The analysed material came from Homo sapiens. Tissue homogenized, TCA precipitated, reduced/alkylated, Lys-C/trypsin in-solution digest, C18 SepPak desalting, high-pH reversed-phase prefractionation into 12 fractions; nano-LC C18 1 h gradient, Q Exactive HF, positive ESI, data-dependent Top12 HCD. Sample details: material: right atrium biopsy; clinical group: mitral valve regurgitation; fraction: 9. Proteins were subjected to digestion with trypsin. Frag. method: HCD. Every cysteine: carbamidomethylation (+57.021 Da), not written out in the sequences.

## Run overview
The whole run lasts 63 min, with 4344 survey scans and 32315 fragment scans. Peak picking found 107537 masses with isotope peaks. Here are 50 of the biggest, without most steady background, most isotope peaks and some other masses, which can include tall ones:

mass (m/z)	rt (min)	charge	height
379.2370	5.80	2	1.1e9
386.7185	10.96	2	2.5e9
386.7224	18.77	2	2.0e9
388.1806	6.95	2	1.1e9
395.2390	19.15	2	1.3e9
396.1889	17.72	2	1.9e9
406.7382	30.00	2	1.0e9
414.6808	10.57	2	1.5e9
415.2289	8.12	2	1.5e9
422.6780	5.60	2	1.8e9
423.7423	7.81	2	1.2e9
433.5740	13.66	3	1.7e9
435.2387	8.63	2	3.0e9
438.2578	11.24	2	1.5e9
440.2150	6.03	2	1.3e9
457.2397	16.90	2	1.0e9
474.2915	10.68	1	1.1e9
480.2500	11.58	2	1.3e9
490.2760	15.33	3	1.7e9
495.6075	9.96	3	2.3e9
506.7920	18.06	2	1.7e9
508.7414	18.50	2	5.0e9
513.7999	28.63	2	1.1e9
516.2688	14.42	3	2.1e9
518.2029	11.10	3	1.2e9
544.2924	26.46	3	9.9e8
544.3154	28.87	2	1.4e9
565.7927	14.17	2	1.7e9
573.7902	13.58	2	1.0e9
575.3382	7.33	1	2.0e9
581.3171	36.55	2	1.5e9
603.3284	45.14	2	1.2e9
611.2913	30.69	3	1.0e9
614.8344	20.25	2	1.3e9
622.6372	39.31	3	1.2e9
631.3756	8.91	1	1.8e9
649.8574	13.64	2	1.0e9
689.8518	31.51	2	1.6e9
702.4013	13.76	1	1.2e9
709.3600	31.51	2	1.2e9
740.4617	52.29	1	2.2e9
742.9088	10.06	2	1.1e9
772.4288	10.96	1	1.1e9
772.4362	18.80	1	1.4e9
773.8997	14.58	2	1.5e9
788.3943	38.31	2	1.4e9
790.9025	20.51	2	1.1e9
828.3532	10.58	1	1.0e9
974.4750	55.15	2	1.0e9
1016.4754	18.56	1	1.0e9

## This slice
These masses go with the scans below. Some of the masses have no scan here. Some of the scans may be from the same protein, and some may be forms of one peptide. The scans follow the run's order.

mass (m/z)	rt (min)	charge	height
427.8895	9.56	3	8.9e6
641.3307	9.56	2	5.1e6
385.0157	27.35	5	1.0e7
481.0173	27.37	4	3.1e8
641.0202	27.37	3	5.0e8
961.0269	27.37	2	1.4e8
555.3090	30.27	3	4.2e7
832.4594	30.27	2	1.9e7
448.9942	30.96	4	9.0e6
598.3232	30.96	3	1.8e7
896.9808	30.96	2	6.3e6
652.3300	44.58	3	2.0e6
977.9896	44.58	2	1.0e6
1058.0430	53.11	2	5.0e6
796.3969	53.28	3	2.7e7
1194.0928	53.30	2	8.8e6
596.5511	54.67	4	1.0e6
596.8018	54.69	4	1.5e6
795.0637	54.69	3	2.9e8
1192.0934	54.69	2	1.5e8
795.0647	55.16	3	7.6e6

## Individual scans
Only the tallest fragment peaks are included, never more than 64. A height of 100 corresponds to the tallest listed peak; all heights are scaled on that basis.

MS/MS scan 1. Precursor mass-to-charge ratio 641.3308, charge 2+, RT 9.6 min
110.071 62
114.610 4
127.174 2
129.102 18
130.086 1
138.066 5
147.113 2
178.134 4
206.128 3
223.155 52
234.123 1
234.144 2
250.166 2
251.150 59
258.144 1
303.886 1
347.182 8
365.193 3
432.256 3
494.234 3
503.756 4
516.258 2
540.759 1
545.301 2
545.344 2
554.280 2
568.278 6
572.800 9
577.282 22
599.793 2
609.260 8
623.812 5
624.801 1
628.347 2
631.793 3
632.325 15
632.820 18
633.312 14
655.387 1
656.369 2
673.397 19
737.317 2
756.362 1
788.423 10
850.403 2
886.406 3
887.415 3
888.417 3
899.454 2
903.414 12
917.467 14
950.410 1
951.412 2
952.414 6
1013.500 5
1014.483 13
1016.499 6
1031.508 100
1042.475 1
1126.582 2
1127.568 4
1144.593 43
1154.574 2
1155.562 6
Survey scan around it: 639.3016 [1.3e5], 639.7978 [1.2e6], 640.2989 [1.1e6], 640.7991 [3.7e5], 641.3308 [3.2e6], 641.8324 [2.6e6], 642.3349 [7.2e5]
Assignments: y1 147.113; y3 432.256; y4 545.344; y5 673.397; y6 788.423; y7 917.467; y8 1031.508; y8^2 516.258; y9 1144.593; y9^2 572.800; b2 251.150; b3 365.193; b4 494.234; b5 609.260; b6 737.317; b7 850.403; b8^2 503.756; b9^2 568.278; y1-18 129.102; y1-17 130.086; y2-18 258.144; y5-18 655.387; y5-17 656.369; y7-18 899.454; y8-18 1013.500; y8-17 1014.483; y9-18 1126.582; y9-17 1127.568; b3-18 347.182; a2 223.155; prec-18^2 632.325; prec-17^2 632.820; immonium H 110.071
Matches:
* HLNEDQLREK (99%)

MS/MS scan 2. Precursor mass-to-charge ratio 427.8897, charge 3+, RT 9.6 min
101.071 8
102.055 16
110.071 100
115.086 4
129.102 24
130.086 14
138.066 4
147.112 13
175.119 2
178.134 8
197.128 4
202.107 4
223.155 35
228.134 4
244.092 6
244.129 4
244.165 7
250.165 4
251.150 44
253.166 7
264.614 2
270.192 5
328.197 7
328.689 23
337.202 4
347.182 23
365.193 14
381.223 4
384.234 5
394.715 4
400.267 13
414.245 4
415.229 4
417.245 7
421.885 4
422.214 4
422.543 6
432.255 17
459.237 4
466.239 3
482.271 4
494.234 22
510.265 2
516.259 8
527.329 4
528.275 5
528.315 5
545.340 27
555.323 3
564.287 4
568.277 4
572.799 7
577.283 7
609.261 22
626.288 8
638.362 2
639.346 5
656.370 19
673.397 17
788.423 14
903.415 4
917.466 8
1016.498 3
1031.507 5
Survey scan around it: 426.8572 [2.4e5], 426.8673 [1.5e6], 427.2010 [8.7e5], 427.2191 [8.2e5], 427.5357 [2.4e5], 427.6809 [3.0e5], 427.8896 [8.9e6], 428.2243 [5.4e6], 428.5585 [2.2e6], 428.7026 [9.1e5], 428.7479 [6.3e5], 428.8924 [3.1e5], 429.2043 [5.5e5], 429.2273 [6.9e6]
Same neutral mass as scan 1, at another charge and at about the same time. Recurring here: scan 1's y3, y4, y5, y6, y7, y8, y8^2 and y9^2.
Assignments: y1 147.112; y3 432.255; y4 545.340; y5 673.397; y5^2 337.202; y6 788.423; y6^2 394.715; y7 917.466; y7^2 459.237; y8 1031.507; y8^2 516.259; y9^2 572.799; b2 251.150; b3 365.193; b4 494.234; b5 609.261; b9^2 568.277; y1-18 129.102; y1-17 130.086; y3-18 414.245; y3-17 415.229; y4-18 527.329; y4-17 528.315; y5-17 656.370; y5-18^2 328.197; y5-17^2 328.689; y9-17^2 564.287; b3-18 347.182; a2 223.155; a4 466.239; prec-18^3 421.885; prec-17^3 422.214; internal LN 228.134; internal NE 244.092; internal LR 270.192; immonium Q 101.071; immonium E 102.055; immonium H 110.071
Matches:
* HLNEDQLREK (99%)

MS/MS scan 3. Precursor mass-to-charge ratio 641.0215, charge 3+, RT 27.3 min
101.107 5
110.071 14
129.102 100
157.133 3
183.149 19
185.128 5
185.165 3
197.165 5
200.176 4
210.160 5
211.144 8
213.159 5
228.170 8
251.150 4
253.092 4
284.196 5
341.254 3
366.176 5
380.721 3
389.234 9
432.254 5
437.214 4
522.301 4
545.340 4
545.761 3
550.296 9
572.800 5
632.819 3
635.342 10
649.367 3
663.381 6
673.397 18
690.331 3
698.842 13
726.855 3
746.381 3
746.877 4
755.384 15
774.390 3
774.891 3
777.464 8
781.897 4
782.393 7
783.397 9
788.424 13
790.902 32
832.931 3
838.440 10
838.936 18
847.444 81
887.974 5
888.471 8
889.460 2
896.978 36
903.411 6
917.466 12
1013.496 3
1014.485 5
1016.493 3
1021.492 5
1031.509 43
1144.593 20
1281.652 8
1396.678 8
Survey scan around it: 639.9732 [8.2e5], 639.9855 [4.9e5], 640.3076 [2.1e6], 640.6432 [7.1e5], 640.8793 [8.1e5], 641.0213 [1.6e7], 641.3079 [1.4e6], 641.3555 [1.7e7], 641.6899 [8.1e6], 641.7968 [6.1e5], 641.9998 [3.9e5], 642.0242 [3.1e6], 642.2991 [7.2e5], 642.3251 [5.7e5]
Against scan 2, the neutral mass is about 639.40 Da heavier. Shared peaks include that scan's y3, y4, y5, y6, y7, y8 and y9^2. Shifted by that mass, divided by the ion's charge: scan 2's b9^2 to 887.974 (b15^2 here).
Assignments: y3 432.254; y4 545.340; y5 673.397; y6 788.424; y7 917.466; y8 1031.509; y9 1144.593; y9^2 572.800; y10 1281.652; y11 1396.678; y11^2 698.842; y12^2 755.384; y13^2 790.902; y14^2 847.444; y15^2 896.978; b2 228.170; b3 341.254; b7 777.464; b7^2 389.234; b15^2 887.974; y1-18 129.102; y8-18 1013.496; y8-17 1014.485; y10-17^2 632.819; y11-17^2 690.331; y12-18^2 746.381; y12-17^2 746.877; y13-18^2 781.897; y13-17^2 782.393; y14-18^2 838.440; y14-17^2 838.936; y15-17^2 888.471; b2-18 210.160; b2-17 211.144; b7-17^2 380.721; a1 101.107; a2 200.176; prec-17^3 635.342; internal LA-28 157.133; internal LA 185.128; internal VL-28 185.165; internal VL 213.159; internal HL 251.150; internal DH 253.092; internal VLA 284.196; internal IDH 366.176; internal AIDH 437.214; immonium H 110.071
Matches:
* KVLAIDHLNEDQLREK (99%)

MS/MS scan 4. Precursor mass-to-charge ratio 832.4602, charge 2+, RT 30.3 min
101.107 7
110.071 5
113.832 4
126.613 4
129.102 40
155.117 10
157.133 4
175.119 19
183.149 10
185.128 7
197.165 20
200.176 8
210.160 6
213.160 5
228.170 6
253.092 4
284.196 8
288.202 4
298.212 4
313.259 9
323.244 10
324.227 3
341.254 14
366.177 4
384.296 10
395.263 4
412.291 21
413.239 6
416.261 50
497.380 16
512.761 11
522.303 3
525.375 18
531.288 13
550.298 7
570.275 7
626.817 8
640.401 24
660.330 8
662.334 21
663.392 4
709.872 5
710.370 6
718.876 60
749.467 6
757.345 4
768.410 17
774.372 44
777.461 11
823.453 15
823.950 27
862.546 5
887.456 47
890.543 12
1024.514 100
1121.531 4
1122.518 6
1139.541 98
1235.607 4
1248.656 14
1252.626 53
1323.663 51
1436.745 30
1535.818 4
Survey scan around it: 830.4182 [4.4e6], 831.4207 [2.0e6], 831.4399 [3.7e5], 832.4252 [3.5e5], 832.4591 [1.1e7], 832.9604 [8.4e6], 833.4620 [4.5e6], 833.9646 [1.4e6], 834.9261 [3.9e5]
Relative to scan 3, this peptide measures about 257.14 Da lighter. The peaks in common include scan 3's b2, b3 and b7. Shifted by that mass: that scan's y3 to 175.119 (y1 here), y4 to 288.202 (y2 here), y5 to 416.261 (y3 here), y6 to 531.288 (y4 here), y7 to 660.330 (y5 here).
Assignments: y1 175.119; y2 288.202; y3 416.261; y4 531.288; y5 660.330; y6 774.372; y7 887.456; y8 1024.514; y8^2 512.761; y9 1139.541; y9^2 570.275; y10 1252.626; y10^2 626.817; y11 1323.663; y11^2 662.334; y12 1436.745; y12^2 718.876; y13 1535.818; y13^2 768.410; b2 228.170; b3 341.254; b4 412.291; b5 525.375; b6 640.401; b7 777.461; b8 890.543; b11 1248.656; y6-17 757.345; y9-18 1121.531; y9-17 1122.518; y10-17 1235.607; y12-18^2 709.872; y12-17^2 710.370; b2-18 210.160; b3-18 323.244; b3-17 324.227; b4-17 395.263; a1 101.107; a2 200.176; a3 313.259; a4 384.296; a5 497.380; a7 749.467; a8 862.546; prec-18^2 823.453; prec-17^2 823.950; internal LA-28 157.133; internal LA 185.128; internal VL 213.160; internal DH 253.092; internal VLA 284.196; internal LAI 298.212; internal IDH 366.177; internal LAID 413.239; immonium H 110.071
Matches:
* KVLAIDHLNEDQLR (99%)

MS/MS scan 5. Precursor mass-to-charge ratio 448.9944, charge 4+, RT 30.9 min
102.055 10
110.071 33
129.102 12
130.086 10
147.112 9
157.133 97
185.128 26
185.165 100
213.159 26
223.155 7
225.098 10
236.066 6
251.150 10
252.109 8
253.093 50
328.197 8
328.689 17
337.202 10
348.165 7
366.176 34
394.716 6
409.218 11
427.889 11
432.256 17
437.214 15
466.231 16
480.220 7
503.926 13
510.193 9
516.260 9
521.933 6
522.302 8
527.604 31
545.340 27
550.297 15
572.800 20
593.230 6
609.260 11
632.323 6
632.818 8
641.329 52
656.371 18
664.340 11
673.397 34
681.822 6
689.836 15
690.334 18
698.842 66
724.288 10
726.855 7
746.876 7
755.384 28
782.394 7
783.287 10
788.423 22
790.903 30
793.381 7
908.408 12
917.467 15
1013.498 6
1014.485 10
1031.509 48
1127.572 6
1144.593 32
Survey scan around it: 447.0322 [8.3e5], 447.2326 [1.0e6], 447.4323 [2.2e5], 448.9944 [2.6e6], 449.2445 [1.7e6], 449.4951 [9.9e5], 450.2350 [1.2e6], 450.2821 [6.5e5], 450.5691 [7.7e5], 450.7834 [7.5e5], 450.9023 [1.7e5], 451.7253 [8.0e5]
Compared with scan 3, the neutral mass is about 128.09 Da lighter. Shared peaks include scan 3's y6, y7, y8, y9, y9^2, y11^2, y12^2 and y13^2. Shifted by that mass: scan 3's b3 to 213.159 (b2 here).
Assignments: y1 147.112; y3 432.256; y4 545.340; y5 673.397; y5^2 337.202; y6 788.423; y6^2 394.716; y7 917.467; y8 1031.509; y8^2 516.260; y9 1144.593; y9^2 572.800; y10^2 641.329; y10^3 427.889; y11^2 698.842; y11^3 466.231; y12^2 755.384; y12^3 503.926; y13^2 790.903; y13^3 527.604; b2 213.159; y1-18 129.102; y1-17 130.086; y5-17 656.371; y5-18^2 328.197; y5-17^2 328.689; y8-18 1013.498; y8-17 1014.485; y9-17 1127.572; y10-18^2 632.323; y10-17^2 632.818; y11-18^2 689.836; y11-17^2 690.334; y12-17^2 746.876; y13-17^2 782.394; a2 185.165; internal LA-28 157.133; internal LA 185.128; internal HL-28 223.155; internal DH-28 225.098; internal HL 251.150; internal DH 253.093; internal IDH 366.176; internal AIDH 437.214; internal DHLN 480.220; immonium E 102.055; immonium H 110.071
Matches:
* VLAIDHLNEDQLREK (99%)

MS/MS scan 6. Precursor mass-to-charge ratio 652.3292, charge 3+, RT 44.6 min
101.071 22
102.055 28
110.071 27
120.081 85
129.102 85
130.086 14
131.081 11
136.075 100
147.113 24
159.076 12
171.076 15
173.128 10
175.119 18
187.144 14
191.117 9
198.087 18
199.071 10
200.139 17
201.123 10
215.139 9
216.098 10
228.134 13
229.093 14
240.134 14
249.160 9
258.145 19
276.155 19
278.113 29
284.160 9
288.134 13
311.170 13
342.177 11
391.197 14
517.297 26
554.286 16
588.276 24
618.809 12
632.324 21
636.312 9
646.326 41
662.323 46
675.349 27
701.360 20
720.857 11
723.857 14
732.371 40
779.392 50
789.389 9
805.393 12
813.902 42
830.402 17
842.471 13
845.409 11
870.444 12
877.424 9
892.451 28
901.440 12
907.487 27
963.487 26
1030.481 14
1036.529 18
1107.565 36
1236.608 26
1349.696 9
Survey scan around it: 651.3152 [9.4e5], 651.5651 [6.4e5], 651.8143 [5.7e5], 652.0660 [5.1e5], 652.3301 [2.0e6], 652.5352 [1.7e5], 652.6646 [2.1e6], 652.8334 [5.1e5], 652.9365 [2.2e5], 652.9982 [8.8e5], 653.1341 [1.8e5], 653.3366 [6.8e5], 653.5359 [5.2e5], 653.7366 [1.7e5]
Assignments: y1 147.113; y2 276.155; y4 517.297; y5 632.324; y6 779.392; y7 907.487; y8 1036.529; y9 1107.565; y9^2 554.286; y10 1236.608; y10^2 618.809; y11 1349.696; y11^2 675.349; y12^2 732.371; y13^2 813.902; y14^2 870.444; b2 216.098; y1-18 129.102; y1-17 130.086; y2-18 258.145; y12-17^2 723.857; y13-17^2 805.393; b2-18 198.087; b2-17 199.071; b3-18 311.170; b5-18 588.276; b6-18 701.360; b7-18 830.402; b8-18 901.440; b9-18 1030.481; a1 101.071; prec-18^3 646.326; internal SI-28 173.128; internal NL-28 200.139; internal SI 201.123; internal NL 228.134; internal YN 278.113; internal IYN 391.197; immonium E 102.055; immonium F 120.081; immonium Y 136.075
Matches:
* QSIYNLEAEKFDLQEK (99%)

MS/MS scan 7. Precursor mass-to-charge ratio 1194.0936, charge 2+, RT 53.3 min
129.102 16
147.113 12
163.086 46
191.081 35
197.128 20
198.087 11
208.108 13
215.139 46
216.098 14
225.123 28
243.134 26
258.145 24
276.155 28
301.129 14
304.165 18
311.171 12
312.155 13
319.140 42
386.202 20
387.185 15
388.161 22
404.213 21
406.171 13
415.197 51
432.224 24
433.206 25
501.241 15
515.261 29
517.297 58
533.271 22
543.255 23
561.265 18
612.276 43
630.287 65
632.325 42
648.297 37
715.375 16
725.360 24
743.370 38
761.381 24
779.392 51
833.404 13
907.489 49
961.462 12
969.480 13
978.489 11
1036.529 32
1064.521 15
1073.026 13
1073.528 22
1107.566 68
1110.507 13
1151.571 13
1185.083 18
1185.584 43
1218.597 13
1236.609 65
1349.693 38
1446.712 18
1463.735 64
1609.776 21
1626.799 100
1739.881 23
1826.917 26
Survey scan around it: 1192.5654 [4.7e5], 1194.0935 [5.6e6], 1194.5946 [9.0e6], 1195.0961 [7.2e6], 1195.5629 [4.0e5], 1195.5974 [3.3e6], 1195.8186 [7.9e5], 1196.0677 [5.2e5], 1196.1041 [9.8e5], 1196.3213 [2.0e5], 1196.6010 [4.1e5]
Compared with scan 6, the neutral mass is about 432.21 Da heavier. Shared peaks include scan 6's y4, y5, y6, y7, y8, y9, y10 and y11. Shifted by that mass: scan 6's b2 to 648.297 (b5 here).
Assignments: y1 147.113; y2 276.155; y3 404.213; y4 517.297; y5 632.325; y6 779.392; y7 907.489; y8 1036.529; y9 1107.566; y10 1236.609; y11 1349.693; y12 1463.735; y13 1626.799; y14 1739.881; y15 1826.917; y17^2 1073.026; b2 243.134; b3 433.206; b4 561.265; b5 648.297; b6 761.381; b9 1151.571; y1-18 129.102; y2-18 258.145; y3-18 386.202; y3-17 387.185; y10-18 1218.597; y12-17 1446.712; y13-17 1609.776; y16-17^2 969.480; y17-17^2 1064.521; b2-18 225.123; b3-18 415.197; b4-18 543.255; b5-18 630.287; b6-18 743.370; a2 215.139; a4 533.271; prec-18^2 1185.083; prec-17^2 1185.584; internal QS-18 198.087; internal QS 216.098; internal LW[Trp->Kynurenin] 304.165; internal W[Trp->Kynurenin]Q 319.140; internal W[Trp->Kynurenin]QS-18 388.161; internal W[Trp->Kynurenin]QS 406.171; internal LW[Trp->Kynurenin]Q 432.224; y17^2 iso1 1073.528
Matches:
* ELW[Trp->Kynurenin]QSIYNLEAEKFDLQEK (90%)

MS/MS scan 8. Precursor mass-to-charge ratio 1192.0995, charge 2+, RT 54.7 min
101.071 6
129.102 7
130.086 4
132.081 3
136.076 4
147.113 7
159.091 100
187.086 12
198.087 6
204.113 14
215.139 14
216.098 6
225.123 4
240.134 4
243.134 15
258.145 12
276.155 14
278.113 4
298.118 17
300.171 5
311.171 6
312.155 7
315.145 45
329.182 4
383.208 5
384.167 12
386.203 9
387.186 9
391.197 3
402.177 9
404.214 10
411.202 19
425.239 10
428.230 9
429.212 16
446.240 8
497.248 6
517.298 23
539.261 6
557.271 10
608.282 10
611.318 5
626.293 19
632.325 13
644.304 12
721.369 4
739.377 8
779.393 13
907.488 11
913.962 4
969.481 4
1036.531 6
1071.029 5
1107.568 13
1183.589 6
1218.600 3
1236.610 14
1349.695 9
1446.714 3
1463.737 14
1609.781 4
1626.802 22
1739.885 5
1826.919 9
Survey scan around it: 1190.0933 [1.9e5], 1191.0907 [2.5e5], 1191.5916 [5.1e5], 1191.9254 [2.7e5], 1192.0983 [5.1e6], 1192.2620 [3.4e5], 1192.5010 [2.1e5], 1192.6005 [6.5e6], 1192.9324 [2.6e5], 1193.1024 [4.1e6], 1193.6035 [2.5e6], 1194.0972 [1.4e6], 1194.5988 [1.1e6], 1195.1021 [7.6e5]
Relative to scan 7, the neutral mass is about 3.99 Da lighter. The peaks in common include that scan's y8, y9, y10, y11, y12, y13, y14 and y15. Moved by the same mass, divided by the ion's charge: that scan's b3 to 429.212, b4 to 557.271, b5 to 644.304, y17^2 to 1071.029.
Assignments: y1 147.113; y2 276.155; y3 404.214; y4 517.298; y5 632.325; y6 779.393; y7 907.488; y8 1036.531; y9 1107.568; y10 1236.610; y11 1349.695; y12 1463.737; y13 1626.802; y14 1739.885; y15 1826.919; y15^2 913.962; y17^2 1071.029; b2 243.134; b3 429.212; b4 557.271; b5 644.304; y1-18 129.102; y1-17 130.086; y2-18 258.145; y3-18 386.203; y3-17 387.186; y10-18 1218.600; y12-17 1446.714; y13-17 1609.781; y16-17^2 969.481; b2-18 225.123; b3-18 411.202; b4-18 539.261; b5-18 626.293; b6-18 739.377; a2 215.139; prec-17^2 1183.589; internal QS-18 198.087; internal QS 216.098; internal YN 278.113; internal LW 300.171; internal QSI-18 311.171; internal WQ 315.145; internal QSI 329.182; internal WQS-18 384.167; internal IYN 391.197; internal WQS 402.177; internal LWQ 428.230; immonium Q 101.071; immonium Y 136.076; immonium W 159.091
Matches:
* ELWQSIYNLEAEKFDLQEK (99%)

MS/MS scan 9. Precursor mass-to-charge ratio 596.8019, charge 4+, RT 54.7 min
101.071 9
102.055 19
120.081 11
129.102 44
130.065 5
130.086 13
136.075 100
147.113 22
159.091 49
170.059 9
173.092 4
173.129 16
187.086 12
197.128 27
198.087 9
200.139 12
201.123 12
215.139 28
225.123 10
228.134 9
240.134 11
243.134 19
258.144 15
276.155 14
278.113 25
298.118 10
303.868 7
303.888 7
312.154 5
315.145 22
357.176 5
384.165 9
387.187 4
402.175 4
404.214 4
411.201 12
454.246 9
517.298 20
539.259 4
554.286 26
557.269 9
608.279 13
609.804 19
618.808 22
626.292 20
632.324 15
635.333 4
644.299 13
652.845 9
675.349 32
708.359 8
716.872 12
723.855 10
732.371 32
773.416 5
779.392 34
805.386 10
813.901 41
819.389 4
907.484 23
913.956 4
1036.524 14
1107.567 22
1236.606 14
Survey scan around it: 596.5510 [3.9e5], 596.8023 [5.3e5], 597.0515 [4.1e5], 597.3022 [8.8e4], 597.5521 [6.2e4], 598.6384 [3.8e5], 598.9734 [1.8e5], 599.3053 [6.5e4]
Assignments: y1 147.113; y2 276.155; y3 404.214; y4 517.298; y5 632.324; y6 779.392; y7 907.484; y7^2 454.246; y8 1036.524; y9 1107.567; y9^2 554.286; y10 1236.606; y10^2 618.808; y11^2 675.349; y12^2 732.371; y13^2 813.901; y15^2 913.956; b2 243.134; b4 557.269; b5 644.299; y1-18 129.102; y1-17 130.086; y2-18 258.144; y3-17 387.187; y10-18^2 609.804; y12-17^2 723.855; y13-17^2 805.386; b2-18 225.123; b3-18 411.201; b4-18 539.259; b5-18 626.292; a1 102.055; a2 215.139; internal SI-28 173.129; internal NL-28 200.139; internal SI 201.123; internal NL 228.134; internal YN 278.113; internal WQ 315.145; internal NLE 357.176; internal WQS-18 384.165; internal WQS 402.175; immonium Q 101.071; immonium F 120.081; immonium Y 136.075; immonium W 159.091
Matches:
* ELWQSIYNLEAEKFDLQEK at M+1 (99%)

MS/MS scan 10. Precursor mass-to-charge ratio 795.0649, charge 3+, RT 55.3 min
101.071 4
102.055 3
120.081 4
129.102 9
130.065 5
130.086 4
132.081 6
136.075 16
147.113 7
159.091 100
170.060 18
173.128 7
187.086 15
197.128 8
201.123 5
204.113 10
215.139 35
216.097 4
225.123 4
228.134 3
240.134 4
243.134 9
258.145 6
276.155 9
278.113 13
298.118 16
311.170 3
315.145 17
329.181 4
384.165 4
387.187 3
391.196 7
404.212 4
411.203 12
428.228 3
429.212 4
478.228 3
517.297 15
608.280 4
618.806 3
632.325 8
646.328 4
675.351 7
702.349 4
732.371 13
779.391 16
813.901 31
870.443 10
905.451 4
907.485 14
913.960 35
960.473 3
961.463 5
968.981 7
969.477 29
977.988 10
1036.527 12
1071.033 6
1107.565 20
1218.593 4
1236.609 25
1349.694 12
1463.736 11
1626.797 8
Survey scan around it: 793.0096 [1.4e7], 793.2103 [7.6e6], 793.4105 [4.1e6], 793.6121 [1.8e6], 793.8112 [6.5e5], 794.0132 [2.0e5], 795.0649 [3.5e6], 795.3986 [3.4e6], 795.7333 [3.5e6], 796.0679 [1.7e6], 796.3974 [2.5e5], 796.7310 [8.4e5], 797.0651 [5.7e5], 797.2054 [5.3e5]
The same neutral mass as scan 8, at another charge. Shared peaks include that scan's y8, y9, y10, y11, y12, y13, y15^2 and y17^2.
Assignments: y1 147.113; y2 276.155; y3 404.212; y4 517.297; y5 632.325; y6 779.391; y7 907.485; y8 1036.527; y9 1107.565; y10 1236.609; y10^2 618.806; y11 1349.694; y11^2 675.351; y12 1463.736; y12^2 732.371; y13 1626.797; y13^2 813.901; y14^2 870.443; y15^2 913.960; y16^2 977.988; y17^2 1071.033; b2 243.134; b3 429.212; y1-18 129.102; y1-17 130.086; y2-18 258.145; y3-17 387.187; y10-18 1218.593; y15-17^2 905.451; y16-18^2 968.981; y16-17^2 969.477; b2-18 225.123; b3-18 411.203; a1 102.055; a2 215.139; internal SI-28 173.128; internal SI 201.123; internal QS 216.097; internal NL 228.134; internal YN 278.113; internal QSI-18 311.170; internal WQ 315.145; internal QSI 329.181; internal IYN 391.196; internal LWQ 428.228; internal SIYN 478.228; immonium Q 101.071; immonium F 120.081; immonium Y 136.075; immonium W 159.091
Matches:
* ELWQSIYNLEAEKFDLQEK (99%)

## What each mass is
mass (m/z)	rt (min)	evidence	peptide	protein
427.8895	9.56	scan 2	HLNEDQLREK	TNNT2
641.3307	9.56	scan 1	HLNEDQLREK	TNNT2
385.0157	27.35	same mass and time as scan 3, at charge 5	KVLAIDHLNEDQLREK	TNNT2
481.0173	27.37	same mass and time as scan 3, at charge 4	KVLAIDHLNEDQLREK	TNNT2
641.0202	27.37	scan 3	KVLAIDHLNEDQLREK	TNNT2
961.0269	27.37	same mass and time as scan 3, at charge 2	KVLAIDHLNEDQLREK	TNNT2
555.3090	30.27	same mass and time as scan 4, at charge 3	KVLAIDHLNEDQLR	TNNT2
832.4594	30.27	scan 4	KVLAIDHLNEDQLR	TNNT2
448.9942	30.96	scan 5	VLAIDHLNEDQLREK	TNNT2
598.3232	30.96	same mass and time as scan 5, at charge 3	VLAIDHLNEDQLREK	TNNT2
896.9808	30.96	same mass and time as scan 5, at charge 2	VLAIDHLNEDQLREK	TNNT2
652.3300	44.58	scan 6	QSIYNLEAEKFDLQEK	TNNT2
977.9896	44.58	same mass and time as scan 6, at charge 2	QSIYNLEAEKFDLQEK	TNNT2
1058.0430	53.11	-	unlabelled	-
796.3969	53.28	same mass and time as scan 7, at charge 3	ELW[Trp->Kynurenin]QSIYNLEAEKFDLQEK	TNNT2
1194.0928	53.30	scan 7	ELW[Trp->Kynurenin]QSIYNLEAEKFDLQEK	TNNT2
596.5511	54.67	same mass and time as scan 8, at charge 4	ELWQSIYNLEAEKFDLQEK	TNNT2
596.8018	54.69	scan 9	ELWQSIYNLEAEKFDLQEK at M+1	TNNT2
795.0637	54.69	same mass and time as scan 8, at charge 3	ELWQSIYNLEAEKFDLQEK	TNNT2
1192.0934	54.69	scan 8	ELWQSIYNLEAEKFDLQEK	TNNT2
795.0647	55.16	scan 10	ELWQSIYNLEAEKFDLQEK	TNNT2

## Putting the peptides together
- Scans 1, 2, 3, 4, 5, 6, 7, 8, 9 and 10: 6 peptides of Troponin T, cardiac muscle (TNNT2, P45379). These scans cover residues 227-242 and 245-263 of its 298 residues.